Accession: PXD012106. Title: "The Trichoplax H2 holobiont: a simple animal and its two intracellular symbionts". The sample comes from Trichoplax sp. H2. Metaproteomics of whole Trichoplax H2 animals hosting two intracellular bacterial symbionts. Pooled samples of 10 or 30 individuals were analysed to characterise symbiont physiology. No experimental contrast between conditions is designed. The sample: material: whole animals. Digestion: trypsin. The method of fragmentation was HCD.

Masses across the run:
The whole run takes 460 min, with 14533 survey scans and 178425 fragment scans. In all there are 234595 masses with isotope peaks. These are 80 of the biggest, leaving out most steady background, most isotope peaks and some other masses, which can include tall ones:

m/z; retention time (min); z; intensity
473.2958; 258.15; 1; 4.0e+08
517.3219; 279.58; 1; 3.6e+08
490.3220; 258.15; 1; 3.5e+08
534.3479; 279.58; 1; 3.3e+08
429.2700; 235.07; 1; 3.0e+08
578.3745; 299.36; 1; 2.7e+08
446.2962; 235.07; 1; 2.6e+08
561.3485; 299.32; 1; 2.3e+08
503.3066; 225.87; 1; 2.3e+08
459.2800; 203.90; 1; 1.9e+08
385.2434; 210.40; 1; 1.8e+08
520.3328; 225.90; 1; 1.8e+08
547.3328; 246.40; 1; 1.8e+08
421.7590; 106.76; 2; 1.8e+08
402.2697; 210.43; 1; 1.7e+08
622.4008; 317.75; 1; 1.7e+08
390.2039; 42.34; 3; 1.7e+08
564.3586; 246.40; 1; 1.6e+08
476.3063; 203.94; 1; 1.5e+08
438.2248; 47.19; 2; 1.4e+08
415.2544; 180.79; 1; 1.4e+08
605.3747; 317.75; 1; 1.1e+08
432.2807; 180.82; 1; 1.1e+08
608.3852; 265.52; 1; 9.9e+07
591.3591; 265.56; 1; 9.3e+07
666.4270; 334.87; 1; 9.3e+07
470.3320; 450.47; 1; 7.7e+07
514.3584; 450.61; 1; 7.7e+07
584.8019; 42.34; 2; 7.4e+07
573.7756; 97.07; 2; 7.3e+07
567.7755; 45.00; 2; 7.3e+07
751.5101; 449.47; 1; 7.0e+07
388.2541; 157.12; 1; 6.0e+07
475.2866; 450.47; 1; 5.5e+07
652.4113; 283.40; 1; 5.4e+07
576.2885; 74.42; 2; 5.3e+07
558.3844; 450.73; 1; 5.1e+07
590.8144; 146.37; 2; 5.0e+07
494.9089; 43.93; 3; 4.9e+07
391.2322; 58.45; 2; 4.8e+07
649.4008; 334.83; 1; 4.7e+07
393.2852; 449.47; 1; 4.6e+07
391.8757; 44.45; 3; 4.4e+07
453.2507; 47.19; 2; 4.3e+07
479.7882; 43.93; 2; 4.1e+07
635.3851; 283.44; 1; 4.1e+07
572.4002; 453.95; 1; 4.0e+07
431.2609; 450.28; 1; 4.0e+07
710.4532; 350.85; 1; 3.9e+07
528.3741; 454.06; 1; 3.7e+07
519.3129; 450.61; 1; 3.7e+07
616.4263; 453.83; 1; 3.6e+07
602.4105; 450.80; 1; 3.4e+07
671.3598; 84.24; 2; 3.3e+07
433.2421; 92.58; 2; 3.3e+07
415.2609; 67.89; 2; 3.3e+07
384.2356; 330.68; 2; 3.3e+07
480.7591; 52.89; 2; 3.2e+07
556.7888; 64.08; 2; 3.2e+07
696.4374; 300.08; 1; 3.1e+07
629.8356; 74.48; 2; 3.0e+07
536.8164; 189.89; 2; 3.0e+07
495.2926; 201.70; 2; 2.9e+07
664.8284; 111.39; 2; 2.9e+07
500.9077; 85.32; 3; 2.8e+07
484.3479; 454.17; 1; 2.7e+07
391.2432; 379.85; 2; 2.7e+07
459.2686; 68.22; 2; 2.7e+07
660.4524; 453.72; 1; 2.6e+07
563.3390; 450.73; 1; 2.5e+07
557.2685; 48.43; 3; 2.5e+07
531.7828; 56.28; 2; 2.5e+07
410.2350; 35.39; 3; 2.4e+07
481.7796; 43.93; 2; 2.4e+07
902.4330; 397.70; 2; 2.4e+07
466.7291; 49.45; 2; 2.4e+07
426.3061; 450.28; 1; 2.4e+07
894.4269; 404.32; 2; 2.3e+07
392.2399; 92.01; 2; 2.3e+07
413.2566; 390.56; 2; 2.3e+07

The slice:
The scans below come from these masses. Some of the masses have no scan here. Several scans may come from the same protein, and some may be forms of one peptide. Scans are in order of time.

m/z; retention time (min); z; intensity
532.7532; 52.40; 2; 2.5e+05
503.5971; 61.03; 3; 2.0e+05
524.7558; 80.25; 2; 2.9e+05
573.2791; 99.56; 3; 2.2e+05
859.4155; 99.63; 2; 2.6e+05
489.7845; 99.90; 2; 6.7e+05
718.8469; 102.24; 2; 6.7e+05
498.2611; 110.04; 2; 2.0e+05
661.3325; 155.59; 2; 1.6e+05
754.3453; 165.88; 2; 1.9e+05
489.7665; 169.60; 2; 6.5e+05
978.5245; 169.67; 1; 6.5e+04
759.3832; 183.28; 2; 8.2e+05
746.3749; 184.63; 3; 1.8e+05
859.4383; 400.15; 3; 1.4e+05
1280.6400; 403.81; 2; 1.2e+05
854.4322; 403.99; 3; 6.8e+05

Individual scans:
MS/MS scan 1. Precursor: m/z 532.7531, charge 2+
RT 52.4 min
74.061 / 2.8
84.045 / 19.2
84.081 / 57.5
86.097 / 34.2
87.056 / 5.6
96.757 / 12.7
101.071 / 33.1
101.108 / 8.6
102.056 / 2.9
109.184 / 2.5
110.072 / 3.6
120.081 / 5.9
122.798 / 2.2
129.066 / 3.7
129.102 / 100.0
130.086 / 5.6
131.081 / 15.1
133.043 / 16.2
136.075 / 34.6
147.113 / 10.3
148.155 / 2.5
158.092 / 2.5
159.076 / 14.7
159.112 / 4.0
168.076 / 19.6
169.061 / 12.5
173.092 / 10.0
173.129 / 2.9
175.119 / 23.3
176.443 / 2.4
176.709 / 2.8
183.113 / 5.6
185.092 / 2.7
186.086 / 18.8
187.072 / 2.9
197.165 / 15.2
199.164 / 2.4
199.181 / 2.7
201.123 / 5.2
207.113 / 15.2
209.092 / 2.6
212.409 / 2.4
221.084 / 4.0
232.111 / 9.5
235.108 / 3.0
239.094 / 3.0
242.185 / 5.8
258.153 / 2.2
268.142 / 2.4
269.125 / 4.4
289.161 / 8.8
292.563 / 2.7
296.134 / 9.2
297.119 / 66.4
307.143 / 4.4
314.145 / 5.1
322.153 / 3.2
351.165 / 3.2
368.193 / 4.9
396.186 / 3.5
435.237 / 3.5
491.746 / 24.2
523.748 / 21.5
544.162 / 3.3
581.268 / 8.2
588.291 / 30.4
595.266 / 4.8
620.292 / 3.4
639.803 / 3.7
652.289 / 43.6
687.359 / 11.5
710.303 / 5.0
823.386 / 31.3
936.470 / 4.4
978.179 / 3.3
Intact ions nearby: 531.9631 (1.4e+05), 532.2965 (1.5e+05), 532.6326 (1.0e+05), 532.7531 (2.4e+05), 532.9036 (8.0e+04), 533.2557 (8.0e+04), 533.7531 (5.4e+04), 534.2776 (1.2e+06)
Fragment annotation: y1 175.119 | y2 322.153 | y3 435.237 | y4 595.266 | y5 652.289 | b2 186.086 | b3 314.145 | y2-CH4SO 258.153 | y5-CH4SO 588.291 | y6-CH4SO 687.359 | b2-H2O 168.076 | b2-NH3 169.061 | b3-H2O 296.134 | b3-NH3 297.119 | b4-NH3 396.186 | a1 101.071 | a2 158.092 | p-H2O^2 523.748 | imm Q-NH3 84.045 | imm L/I 86.097 | imm C(cam) 133.043
Match: QGQVGC(cam)LM(ox)R
Assignment confidence: 0.99

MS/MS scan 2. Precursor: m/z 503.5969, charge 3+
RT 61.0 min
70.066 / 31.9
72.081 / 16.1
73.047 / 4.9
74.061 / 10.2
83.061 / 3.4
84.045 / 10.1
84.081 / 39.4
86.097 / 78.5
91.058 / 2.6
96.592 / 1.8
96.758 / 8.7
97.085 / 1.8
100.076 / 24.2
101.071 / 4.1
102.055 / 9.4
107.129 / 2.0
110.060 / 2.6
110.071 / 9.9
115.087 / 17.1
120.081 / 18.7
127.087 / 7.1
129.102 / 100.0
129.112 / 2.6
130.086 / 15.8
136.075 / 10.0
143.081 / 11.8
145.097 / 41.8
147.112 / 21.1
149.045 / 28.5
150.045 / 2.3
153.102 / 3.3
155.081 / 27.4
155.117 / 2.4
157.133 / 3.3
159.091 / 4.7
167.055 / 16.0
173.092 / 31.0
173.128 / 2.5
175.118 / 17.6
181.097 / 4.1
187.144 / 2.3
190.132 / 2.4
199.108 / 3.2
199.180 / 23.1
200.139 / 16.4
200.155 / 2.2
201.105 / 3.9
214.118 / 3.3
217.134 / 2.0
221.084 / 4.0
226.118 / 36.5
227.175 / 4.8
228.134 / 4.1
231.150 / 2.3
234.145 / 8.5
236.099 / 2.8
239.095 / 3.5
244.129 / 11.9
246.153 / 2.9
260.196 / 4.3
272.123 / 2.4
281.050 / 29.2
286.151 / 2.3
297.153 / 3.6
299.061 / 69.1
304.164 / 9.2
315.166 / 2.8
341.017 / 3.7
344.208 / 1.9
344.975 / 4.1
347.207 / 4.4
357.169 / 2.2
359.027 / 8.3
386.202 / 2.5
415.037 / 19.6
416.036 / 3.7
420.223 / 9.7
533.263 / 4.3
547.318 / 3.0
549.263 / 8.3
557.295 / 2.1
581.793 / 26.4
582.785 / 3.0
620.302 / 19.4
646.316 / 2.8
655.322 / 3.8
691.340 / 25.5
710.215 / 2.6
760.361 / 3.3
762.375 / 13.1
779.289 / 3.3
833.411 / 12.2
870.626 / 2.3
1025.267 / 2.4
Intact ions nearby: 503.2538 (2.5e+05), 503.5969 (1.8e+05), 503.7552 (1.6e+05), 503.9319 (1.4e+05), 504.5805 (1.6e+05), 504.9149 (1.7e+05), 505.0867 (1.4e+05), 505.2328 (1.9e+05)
Fragment annotation: y1 147.112 | y1^2 74.061 | y2 260.196 | y9^2 533.263 | y11^2 655.322 | b2 200.139 | b3 347.207 | y1-H2O 129.102 | y1-NH3 130.086 | y11-H2O^2 646.316 | b4-NH3^2 214.118 | b5-H2O 557.295 | internal KEQ 386.202 | imm P 70.066 | imm E-H2O 84.045 | imm K-NH3 84.081 | imm L/I 86.097 | imm Q 101.071 | imm E 102.055 | imm F 120.081
Match: AKFPMDKEQSSIK
Assignment confidence: 0.98

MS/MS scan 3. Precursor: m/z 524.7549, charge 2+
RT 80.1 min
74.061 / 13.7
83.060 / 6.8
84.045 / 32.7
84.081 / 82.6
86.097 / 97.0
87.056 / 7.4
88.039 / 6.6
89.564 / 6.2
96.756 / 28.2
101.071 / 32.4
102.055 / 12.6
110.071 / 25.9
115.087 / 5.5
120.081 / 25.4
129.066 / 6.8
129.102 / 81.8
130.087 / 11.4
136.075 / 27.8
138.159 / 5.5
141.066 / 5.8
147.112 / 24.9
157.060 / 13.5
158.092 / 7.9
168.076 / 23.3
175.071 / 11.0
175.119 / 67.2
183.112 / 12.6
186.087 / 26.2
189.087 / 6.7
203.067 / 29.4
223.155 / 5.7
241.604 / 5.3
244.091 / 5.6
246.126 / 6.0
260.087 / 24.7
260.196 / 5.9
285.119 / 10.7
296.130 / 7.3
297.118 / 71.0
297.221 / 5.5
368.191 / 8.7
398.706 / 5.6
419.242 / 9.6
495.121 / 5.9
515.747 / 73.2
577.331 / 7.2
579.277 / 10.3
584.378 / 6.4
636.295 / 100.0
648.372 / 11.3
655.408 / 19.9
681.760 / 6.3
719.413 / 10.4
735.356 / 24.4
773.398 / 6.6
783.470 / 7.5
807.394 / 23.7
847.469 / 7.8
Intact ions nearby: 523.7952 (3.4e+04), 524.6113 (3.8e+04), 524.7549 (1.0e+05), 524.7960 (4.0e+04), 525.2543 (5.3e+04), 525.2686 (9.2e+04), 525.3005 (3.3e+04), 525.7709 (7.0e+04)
Against scan 1, this peptide measures about 16.00 Da lighter. Shared peaks include that scan's b2 and y1. Shifted by that mass: that scan's y3 to 419.242, y4 to 579.277, y5 to 636.295.
Fragment annotation: y1 175.119 | y3 419.242 | y4 579.277 | y5 636.295 | y6 735.356 | y6^2 368.191 | b2 186.087 | b2-H2O 168.076 | b3-H2O 296.130 | b3-NH3 297.118 | a1 101.071 | a2 158.092 | p-H2O^2 515.747 | imm Q-NH3 84.045 | imm L/I 86.097
Match: QGQVGC(cam)LMR
Assignment confidence: 0.99
Probable co-eluting peptide: SDGAAAVM(ox)LAK (2+), giving y1 147.112 | b2 203.067 | b3 260.087 | y6 648.372 | y7 719.413 | y9 847.469

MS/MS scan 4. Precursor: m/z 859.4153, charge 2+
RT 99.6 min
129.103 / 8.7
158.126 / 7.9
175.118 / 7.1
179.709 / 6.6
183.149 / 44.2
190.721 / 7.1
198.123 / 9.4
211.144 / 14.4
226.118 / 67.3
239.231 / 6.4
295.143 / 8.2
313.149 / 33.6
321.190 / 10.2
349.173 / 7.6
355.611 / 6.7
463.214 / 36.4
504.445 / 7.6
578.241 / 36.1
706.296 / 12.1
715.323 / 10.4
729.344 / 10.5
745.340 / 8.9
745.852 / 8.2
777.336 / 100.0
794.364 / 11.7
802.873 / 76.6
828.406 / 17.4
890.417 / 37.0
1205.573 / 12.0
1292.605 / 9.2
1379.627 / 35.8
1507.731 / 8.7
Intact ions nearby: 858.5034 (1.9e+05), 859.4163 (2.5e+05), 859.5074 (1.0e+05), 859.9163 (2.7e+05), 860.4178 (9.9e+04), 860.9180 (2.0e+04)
Fragment annotation: y3 349.173 | y4 463.214 | y5 578.241 | y6 706.296 | y7 777.336 | y8 890.417 | y11 1205.573 | y12 1292.605 | y13 1379.627 | y15^2 802.873 | b2 211.144 | b7 729.344 | b8 828.406 | y1-H2O 129.103 | y14-H2O^2 745.340 | y15-NH3^2 794.364 | b3-H2O 321.190 | a2 183.149 | internal PQ-CO 198.123 | internal PQ 226.118 | internal PQS 313.149
Match: LPQSSSEVIAQDNSDK
Assignment confidence: 0.99

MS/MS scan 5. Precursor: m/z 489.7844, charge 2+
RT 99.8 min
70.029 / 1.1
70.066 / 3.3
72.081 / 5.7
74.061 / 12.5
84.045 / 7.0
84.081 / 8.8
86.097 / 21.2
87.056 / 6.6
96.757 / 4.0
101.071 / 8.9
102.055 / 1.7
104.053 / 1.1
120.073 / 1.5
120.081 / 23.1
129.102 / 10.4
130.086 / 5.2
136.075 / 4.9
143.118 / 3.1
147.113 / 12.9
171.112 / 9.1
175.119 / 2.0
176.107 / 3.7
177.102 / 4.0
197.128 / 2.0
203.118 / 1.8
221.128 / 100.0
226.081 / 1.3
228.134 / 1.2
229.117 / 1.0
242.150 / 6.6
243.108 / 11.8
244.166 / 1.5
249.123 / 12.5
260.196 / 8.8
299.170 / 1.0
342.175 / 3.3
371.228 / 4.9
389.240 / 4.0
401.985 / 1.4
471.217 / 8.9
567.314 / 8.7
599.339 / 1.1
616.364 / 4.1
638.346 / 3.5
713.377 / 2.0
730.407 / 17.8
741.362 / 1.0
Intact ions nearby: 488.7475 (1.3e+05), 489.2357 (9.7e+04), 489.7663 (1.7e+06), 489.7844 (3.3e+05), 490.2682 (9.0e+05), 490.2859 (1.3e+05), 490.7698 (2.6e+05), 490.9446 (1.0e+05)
Fragment annotation: y1 147.113 | y2 244.166 | y5 567.314 | y6 638.346 | b2 171.112 | b3 242.150 | y1-H2O 129.102 | y1-NH3 130.086 | a2 143.118 | internal GAV 228.134 | internal GAVA 299.170 | imm P 70.066 | imm V 72.081 | imm E-H2O 84.045 | imm K-NH3 84.081 | imm L/I 86.097 | imm E 102.055
Match: LGAVAPPEPK
Assignment confidence: 0.99

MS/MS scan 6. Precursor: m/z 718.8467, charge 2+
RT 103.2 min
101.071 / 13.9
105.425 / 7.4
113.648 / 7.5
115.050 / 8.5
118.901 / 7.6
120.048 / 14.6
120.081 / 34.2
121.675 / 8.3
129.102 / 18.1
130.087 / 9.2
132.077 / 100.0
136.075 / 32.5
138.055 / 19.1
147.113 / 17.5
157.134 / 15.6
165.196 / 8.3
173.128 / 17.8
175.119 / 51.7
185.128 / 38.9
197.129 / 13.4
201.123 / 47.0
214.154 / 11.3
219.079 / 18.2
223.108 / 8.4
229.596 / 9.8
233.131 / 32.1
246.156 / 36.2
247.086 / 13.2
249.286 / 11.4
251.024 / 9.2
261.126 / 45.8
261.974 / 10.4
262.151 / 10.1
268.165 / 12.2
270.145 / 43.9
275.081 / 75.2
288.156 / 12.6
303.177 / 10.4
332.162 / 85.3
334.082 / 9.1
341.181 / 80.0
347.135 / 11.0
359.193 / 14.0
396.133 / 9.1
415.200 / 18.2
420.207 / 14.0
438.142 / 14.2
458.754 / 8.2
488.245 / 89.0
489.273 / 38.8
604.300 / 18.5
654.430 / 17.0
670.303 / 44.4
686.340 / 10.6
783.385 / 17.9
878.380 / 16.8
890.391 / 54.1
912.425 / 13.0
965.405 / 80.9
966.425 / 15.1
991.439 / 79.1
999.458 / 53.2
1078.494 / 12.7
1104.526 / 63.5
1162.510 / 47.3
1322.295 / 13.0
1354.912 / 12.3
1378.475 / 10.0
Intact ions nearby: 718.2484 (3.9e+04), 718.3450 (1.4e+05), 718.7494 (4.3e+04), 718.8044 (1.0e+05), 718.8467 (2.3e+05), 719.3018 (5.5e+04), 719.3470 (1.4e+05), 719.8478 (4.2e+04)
Fragment annotation: y1 175.119 | y2 262.151 | y4 488.245 | y8 878.380 | y10 1078.494 | b2 201.123 | b3 288.156 | b4 359.193 | b3-H2O 270.145 | b4-H2O 341.181 | a2 173.128
Match: SLSAISSSTDPESR
Assignment confidence: 0.99

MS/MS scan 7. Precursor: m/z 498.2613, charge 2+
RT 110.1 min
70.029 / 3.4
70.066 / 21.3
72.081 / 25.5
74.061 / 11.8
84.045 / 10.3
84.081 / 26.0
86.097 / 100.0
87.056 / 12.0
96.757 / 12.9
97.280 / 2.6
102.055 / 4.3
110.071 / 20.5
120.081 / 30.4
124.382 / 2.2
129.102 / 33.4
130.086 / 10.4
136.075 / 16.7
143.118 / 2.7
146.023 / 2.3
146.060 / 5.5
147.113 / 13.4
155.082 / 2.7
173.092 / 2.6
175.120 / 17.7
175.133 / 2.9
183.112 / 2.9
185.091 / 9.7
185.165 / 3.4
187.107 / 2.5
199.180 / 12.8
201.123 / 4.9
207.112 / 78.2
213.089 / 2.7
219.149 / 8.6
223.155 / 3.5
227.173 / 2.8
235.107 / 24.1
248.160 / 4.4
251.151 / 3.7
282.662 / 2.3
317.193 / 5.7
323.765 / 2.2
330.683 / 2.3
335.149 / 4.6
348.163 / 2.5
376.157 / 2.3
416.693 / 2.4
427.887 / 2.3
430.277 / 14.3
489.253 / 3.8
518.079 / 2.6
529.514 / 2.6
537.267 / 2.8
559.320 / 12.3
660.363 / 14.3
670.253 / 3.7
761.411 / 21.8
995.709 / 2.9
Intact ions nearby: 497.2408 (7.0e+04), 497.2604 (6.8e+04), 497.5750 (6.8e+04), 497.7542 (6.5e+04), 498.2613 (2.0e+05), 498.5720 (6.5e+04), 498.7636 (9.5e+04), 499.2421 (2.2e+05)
Fragment annotation: y1 175.120 | y3 317.193 | y4 430.277 | y5 559.320 | y6 660.363 | y6^2 330.683 | y7 761.411 | b2 235.107 | a2 207.112 | p-H2O^2 489.253 | imm T 74.061 | imm E-H2O 84.045 | imm L/I 86.097 | imm E 102.055 | imm F 120.081
Match: SFTTEIAAR
Assignment confidence: 0.99

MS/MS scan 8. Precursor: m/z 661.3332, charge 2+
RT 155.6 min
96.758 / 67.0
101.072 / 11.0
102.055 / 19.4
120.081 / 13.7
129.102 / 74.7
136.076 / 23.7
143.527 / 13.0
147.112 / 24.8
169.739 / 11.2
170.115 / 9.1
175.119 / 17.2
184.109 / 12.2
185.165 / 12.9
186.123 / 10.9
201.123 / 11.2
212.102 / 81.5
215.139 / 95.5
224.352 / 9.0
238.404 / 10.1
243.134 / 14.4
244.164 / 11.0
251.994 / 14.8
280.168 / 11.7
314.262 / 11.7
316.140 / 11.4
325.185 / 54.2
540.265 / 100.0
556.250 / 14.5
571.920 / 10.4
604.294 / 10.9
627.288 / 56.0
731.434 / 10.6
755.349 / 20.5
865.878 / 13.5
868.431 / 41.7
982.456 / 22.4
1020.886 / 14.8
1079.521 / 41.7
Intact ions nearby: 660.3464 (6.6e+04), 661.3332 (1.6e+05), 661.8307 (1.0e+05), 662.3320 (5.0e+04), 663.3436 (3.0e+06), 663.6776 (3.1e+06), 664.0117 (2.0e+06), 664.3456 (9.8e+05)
Fragment annotation: y1 175.119 | y4 556.250 | y5 627.288 | y6 755.349 | y7 868.431 | y8 982.456 | y9 1079.521 | y9^2 540.265 | b2 243.134 | a2 215.139 | internal PN-CO 184.109 | internal PN 212.102 | internal PNL 325.185 | imm Q 101.072 | imm E 102.055 | imm Y 136.076
Match: LEPNLQASMYR
Assignment confidence: 0.99

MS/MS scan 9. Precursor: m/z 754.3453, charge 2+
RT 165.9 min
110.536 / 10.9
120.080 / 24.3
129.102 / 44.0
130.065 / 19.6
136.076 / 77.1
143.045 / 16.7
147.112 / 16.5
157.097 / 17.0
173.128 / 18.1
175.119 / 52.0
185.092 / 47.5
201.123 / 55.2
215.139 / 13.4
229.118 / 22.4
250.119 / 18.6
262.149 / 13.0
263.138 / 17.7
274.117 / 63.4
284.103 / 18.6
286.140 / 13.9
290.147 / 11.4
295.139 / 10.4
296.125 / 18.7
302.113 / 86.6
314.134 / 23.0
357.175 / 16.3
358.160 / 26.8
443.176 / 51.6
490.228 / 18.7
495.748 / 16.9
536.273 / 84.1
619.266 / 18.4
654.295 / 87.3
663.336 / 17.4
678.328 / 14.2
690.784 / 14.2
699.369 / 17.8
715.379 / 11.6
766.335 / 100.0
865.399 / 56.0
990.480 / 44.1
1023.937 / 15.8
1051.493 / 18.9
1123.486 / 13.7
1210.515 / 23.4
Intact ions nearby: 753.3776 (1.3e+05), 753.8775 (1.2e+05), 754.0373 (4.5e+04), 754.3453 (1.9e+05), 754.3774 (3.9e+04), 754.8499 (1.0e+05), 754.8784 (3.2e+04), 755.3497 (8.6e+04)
Fragment annotation: y1 175.119 | y2 290.147 | y4 490.228 | y5 619.266 | y6 766.335 | y7 865.399 | y9 1123.486 | y10 1210.515 | y11^2 654.295 | b2 201.123 | a2 173.128 | internal PSE-H2O 296.125 | internal PSE 314.134 | internal EEV 358.160 | internal PSEE 443.176 | imm F 120.080
Match: LSPSEEVFEAEDR
Assignment confidence: 0.90

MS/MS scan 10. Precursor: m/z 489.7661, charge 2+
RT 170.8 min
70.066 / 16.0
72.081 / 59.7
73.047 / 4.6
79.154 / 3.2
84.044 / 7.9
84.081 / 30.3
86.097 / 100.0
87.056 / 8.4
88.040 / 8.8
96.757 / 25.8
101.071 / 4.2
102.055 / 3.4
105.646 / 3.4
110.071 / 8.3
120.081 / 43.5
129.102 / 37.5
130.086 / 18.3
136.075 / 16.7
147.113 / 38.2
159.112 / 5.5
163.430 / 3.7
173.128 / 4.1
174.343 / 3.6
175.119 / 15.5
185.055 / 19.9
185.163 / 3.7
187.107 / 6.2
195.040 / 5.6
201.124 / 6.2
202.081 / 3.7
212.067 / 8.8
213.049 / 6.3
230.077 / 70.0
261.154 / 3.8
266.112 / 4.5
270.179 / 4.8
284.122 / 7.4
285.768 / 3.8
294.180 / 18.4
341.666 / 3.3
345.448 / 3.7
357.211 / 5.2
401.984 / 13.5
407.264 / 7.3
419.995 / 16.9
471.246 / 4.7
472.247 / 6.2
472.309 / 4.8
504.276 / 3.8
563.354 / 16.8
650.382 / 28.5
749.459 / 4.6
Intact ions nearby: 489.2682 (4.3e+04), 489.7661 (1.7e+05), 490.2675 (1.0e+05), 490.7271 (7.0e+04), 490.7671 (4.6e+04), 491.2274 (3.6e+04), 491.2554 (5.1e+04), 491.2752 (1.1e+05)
Fragment annotation: y1 147.113 | y2 294.180 | y3 407.264 | y5 563.354 | y6 650.382 | y7 749.459 | b2 230.077 | y1-H2O 129.102 | y1-NH3 130.086 | b2-H2O 212.067 | b2-NH3 213.049 | a1 88.040 | a2 202.081 | internal VS-CO 159.112 | internal VS 187.107 | internal GVL 270.179 | internal SGVL 357.211 | imm V 72.081 | imm K-NH3 84.081 | imm L/I 86.097 | imm N 87.056 | imm F 120.081
Match: DNVSGVLFK
Assignment confidence: 0.99

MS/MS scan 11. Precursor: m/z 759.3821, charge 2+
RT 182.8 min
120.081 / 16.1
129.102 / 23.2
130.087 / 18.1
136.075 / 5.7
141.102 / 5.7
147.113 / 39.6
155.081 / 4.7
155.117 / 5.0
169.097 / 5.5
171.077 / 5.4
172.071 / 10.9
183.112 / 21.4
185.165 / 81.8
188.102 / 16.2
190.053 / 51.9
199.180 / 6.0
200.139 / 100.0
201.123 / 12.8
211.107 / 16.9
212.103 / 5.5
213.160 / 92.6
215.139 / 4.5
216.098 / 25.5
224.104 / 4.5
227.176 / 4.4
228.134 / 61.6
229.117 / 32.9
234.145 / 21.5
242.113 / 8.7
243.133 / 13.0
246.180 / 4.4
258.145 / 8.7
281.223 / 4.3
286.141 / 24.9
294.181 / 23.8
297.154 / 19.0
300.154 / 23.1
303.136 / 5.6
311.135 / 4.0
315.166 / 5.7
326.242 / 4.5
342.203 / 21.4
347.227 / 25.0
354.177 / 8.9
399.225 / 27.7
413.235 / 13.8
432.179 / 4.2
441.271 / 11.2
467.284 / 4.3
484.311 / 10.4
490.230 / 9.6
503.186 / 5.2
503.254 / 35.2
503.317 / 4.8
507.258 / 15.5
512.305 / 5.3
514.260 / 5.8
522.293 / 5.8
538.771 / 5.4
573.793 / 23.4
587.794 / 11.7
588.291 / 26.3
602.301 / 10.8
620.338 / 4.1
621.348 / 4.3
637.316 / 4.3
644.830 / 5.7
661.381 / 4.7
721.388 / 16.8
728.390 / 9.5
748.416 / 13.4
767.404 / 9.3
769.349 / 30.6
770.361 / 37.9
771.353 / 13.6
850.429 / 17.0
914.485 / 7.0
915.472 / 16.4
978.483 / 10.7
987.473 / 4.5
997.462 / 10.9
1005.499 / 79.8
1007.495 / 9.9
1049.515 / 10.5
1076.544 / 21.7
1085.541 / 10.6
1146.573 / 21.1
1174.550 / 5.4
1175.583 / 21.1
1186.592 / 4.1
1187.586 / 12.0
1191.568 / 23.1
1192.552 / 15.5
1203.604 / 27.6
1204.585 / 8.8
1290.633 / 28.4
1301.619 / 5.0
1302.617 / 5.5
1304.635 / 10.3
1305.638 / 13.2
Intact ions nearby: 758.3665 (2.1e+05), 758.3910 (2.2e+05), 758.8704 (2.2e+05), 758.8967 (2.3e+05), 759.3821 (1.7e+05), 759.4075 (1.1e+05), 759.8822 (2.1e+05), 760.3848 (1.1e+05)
Fragment annotation: y1 147.113 | y2 294.181 | y4 522.293 | y6 721.388 | y7 850.429 | y8 978.483 | y9 1049.515 | y10 1146.573 | y10^2 573.793 | y11 1203.604 | y11^2 602.301 | y12 1290.633 | b2 228.134 | b3 315.166 | y1-H2O 129.102 | y1-NH3 130.087 | b2-NH3 211.107 | b3-H2O 297.154 | b4-H2O 354.177 | a2 200.139 | internal SGP-H2O 224.104 | internal SGP 242.113 | internal LSG 258.145 | imm F 120.081
Match: NLSGPAQEAQEVFK
Assignment confidence: 0.99
Probable co-eluting peptide: VLLDAPC(cam)SGTGVISK (2+), giving b2 213.160 | y2 234.145 | b3 326.242 | y3 347.227 | b4 441.271 | y5 503.317 | b5 512.305 | y8 748.416 | y10 1005.499 | y11 1076.544 | y12 1191.568

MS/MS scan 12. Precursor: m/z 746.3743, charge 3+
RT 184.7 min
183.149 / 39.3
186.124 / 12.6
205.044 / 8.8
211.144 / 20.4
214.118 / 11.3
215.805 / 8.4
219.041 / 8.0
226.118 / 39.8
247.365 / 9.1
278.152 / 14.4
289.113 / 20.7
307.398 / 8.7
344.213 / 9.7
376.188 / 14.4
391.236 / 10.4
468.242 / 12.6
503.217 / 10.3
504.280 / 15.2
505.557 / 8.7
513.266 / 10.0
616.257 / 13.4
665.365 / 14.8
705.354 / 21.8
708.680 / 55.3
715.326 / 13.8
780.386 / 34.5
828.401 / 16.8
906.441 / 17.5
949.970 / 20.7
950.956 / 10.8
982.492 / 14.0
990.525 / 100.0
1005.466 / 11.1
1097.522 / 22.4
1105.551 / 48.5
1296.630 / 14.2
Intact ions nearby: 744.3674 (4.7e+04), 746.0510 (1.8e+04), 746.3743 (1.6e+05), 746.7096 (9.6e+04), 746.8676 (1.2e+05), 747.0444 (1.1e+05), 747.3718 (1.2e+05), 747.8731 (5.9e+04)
Against scan 4, this peptide measures about 519.29 Da heavier. Recurring here: that scan's b2 and b8. Shifted by that mass: that scan's y4 to 982.492 (y8 here), y5 to 1097.522 (y9 here), y7 to 1296.630 (y11 here).
Fragment annotation: y2 278.152 | y3 391.236 | y8 982.492 | y9 1097.522 | y11 1296.630 | y12^2 705.354 | y16^2 906.441 | y17^2 949.970 | y19^3 708.680 | b2 211.144 | b5 513.266 | b8 828.401 | y18-NH3^2 1005.466 | a2 183.149 | internal DKFL 504.280 | internal PQSSSE 616.257
Match: LPQSSSEVIAQDNSDKFLMK
Assignment confidence: 0.99

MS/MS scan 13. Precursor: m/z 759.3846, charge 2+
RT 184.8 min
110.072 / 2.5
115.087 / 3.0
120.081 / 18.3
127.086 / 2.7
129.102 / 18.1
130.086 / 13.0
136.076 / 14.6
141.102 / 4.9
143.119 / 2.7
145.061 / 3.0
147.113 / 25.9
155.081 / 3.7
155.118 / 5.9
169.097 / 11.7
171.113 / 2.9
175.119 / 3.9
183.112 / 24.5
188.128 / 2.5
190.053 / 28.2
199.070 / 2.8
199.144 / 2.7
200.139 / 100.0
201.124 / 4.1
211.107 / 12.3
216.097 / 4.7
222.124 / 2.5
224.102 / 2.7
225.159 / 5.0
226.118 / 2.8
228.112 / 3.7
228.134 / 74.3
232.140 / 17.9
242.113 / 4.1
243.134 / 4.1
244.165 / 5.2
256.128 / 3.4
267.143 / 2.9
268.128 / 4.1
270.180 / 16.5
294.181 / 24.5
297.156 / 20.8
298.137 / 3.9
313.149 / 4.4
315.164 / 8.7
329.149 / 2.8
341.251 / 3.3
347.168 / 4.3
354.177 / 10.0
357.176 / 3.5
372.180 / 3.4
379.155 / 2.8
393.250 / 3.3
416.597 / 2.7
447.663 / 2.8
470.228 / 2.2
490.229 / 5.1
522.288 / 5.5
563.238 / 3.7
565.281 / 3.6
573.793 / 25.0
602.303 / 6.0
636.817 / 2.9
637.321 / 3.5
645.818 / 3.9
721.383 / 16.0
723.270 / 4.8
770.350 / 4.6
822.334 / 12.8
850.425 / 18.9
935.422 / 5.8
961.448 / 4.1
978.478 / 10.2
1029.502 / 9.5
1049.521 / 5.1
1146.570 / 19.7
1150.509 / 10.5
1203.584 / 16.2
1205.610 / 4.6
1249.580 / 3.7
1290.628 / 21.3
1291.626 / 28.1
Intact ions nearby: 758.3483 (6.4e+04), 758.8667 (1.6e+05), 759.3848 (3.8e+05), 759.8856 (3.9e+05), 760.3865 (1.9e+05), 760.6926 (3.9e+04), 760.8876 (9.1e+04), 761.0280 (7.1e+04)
Same precursor as scan 11, but 2 min later. Shared peaks include scan 11's y7, y8, y9, y10, y10^2, y11, y11^2 and y12.
Fragment annotation: y1 147.113 | y2 294.181 | y3 393.250 | y4 522.288 | y6 721.383 | y7 850.425 | y8 978.478 | y9 1049.521 | y10 1146.570 | y10^2 573.793 | y11 1203.584 | y11^2 602.303 | y12 1290.628 | y12^2 645.818 | b2 228.134 | b3 315.164 | b4 372.180 | y1-H2O 129.102 | y1-NH3 130.086 | y8-NH3 961.448 | y10-NH3^2 565.281 | y12-H2O^2 636.817 | b2-NH3 211.107 | b3-H2O 297.156 | b3-NH3 298.137 | b4-H2O 354.177 | a2 200.139 | internal GP-CO 127.086 | internal PA-CO 141.102 | internal SG 145.061 | internal GP 155.081 | internal PA 169.097 | internal LS-H2O 183.112 | internal LS 201.124 | internal SGP-H2O 224.102 | internal GPA 226.118 | internal SGP 242.113 | internal SGPA 313.149 | internal QEV 357.176 | imm F 120.081 | y12-H2O^2 isotope 637.321 | y12 isotope 1291.626
Match: NLSGPAQEAQEVFK
Assignment confidence: 0.99

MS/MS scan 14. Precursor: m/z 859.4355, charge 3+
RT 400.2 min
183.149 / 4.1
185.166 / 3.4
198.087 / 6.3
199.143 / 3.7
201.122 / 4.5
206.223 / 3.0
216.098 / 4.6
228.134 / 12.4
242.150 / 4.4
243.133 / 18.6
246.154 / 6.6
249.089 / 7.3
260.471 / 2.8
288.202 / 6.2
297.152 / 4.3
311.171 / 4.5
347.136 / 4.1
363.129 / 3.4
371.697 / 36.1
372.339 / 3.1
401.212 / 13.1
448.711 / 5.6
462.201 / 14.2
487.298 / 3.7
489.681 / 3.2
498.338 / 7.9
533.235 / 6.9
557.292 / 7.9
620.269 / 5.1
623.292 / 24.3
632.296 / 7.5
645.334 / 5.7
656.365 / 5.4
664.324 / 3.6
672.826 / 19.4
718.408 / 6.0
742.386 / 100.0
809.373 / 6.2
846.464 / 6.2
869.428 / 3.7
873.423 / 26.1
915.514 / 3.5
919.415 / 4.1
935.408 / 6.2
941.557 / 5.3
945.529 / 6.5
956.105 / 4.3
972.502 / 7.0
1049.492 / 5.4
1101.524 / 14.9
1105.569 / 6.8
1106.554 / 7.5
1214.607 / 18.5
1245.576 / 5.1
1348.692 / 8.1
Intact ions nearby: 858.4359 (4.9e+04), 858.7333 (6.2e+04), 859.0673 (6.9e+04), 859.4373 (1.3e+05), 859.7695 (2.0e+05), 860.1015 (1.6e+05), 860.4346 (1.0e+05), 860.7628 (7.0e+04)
Fragment annotation: y3 401.212 | y5 645.334 | y6 742.386 | y6^2 371.697 | y7 873.423 | y8 972.502 | y9 1101.524 | y10 1214.607 | b2 249.089 | b3 363.129 | b4 462.201 | b5 533.235 | b6 620.269 | b9 935.408 | b12-H2O 1245.576 | internal TN-H2O 198.087 | internal TV 201.122 | internal TN 216.098 | internal LN 228.134 | internal LE 243.133
Match: M(ox)TNVASSEVLNTVLEVMPPFPER
Assignment confidence: 0.90

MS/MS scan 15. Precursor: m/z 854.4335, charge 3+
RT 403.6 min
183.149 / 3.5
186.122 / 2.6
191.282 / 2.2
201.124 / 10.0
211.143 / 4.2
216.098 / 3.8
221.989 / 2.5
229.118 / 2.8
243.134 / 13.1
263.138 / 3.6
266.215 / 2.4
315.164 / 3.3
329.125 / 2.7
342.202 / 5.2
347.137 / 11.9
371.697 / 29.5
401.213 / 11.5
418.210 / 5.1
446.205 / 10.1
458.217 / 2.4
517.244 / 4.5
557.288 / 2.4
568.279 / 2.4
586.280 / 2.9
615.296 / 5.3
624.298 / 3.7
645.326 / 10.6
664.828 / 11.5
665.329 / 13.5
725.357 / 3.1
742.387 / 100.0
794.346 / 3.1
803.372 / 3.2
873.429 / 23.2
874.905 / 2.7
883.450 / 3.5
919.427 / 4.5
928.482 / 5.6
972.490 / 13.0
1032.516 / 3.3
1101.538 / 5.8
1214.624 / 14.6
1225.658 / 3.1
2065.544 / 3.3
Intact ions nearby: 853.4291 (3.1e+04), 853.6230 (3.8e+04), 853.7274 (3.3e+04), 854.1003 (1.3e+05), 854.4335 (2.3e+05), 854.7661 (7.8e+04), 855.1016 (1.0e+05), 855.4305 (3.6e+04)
Fragment annotation: y3 401.213 | y5 645.326 | y6 742.387 | y6^2 371.697 | y7 873.429 | y8 972.490 | y9 1101.538 | y10 1214.624 | b3 347.137 | b4 446.205 | b5 517.244 | b9 919.427 | b10 1032.516 | y6-NH3 725.357 | b3-H2O 329.125 | a4 418.210 | internal TV 201.124 | internal TN 216.098 | internal EV 229.118 | internal LE 243.134 | internal TNV 315.164 | internal EVL 342.202 | internal PPFPE 568.279
Match: MTNVASSEVLNTVLEVMPPFPER selected as M+1
Assignment confidence: 0.99

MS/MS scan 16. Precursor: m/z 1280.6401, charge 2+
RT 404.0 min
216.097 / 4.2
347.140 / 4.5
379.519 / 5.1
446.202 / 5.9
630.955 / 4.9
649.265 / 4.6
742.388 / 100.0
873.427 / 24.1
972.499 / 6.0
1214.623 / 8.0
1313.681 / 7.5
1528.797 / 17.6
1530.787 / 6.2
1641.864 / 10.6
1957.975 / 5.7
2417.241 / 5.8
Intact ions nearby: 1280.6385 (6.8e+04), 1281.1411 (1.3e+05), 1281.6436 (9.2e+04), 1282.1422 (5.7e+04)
Against scan 14, this peptide measures about 16.02 Da lighter. The peaks in common include that scan's y6, y7, y8 and y10.
Fragment annotation: y6 742.388 | y7 873.427 | y8 972.499 | y10 1214.623 | y11 1313.681 | y13 1528.797 | y14 1641.864 | b3 347.140 | b4 446.202 | internal TN 216.097
Match: MTNVASSEVLNTVLEVMPPFPER
Assignment confidence: 0.90

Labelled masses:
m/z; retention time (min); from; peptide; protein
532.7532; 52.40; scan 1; QGQVGC(cam)LM(ox)R; AP-2 complex subunit alpha (B3RL03)
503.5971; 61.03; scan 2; AKFPMDKEQSSIK; AP-2 complex subunit alpha (B3RL03)
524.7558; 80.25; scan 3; QGQVGC(cam)LMR; AP-2 complex subunit alpha (B3RL03)
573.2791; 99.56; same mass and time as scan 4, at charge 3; LPQSSSEVIAQDNSDK; AP-2 complex subunit alpha (B3RL03)
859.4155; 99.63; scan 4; LPQSSSEVIAQDNSDK; AP-2 complex subunit alpha (B3RL03)
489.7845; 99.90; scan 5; LGAVAPPEPK; Uncharacterized protein (B3RU41)
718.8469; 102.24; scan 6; SLSAISSSTDPESR; Ornithine aminotransferase (B3S2T0)
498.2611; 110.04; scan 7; SFTTEIAAR; Uncharacterized protein (B3RU41)
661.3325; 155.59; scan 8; LEPNLQASMYR; AP-2 complex subunit alpha (B3RL03)
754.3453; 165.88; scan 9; LSPSEEVFEAEDR; Ornithine aminotransferase (B3S2T0)
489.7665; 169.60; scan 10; DNVSGVLFK; AP-2 complex subunit alpha (B3RL03)
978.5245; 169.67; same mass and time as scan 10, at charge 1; DNVSGVLFK; AP-2 complex subunit alpha (B3RL03)
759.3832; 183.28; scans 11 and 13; NLSGPAQEAQEVFK; AP-2 complex subunit alpha (B3RL03)
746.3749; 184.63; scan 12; LPQSSSEVIAQDNSDKFLMK; AP-2 complex subunit alpha (B3RL03)
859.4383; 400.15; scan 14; M(ox)TNVASSEVLNTVLEVMPPFPER; AP-2 complex subunit alpha (B3RL03)
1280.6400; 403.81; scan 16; MTNVASSEVLNTVLEVMPPFPER; AP-2 complex subunit alpha (B3RL03)
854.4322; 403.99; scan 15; MTNVASSEVLNTVLEVMPPFPER selected as M+1; AP-2 complex subunit alpha (B3RL03)

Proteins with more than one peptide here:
- Scans 1, 2, 3, 4, 8, 10, 11, 12, 13, 14, 15 and 16: 8 peptides of AP-2 complex subunit alpha (TRIADDRAFT_19420, B3RL03, Trichoplax adhaerens). These scans cover residues 585-607, 690-709, 836-862, 891-910 and 918-926 of its 932 residues.
- Scans 5 and 7: 2 peptides of Uncharacterized protein (TRIADDRAFT_37477, B3RU41, Trichoplax adhaerens). These scans cover residues 288-297 and 466-474 of its 500 residues.
- Scans 6 and 9: 2 peptides of Ornithine aminotransferase (TRIADDRAFT_28327, B3S2T0, Trichoplax adhaerens). These scans cover residues 10-22 and 154-167 of its 413 residues.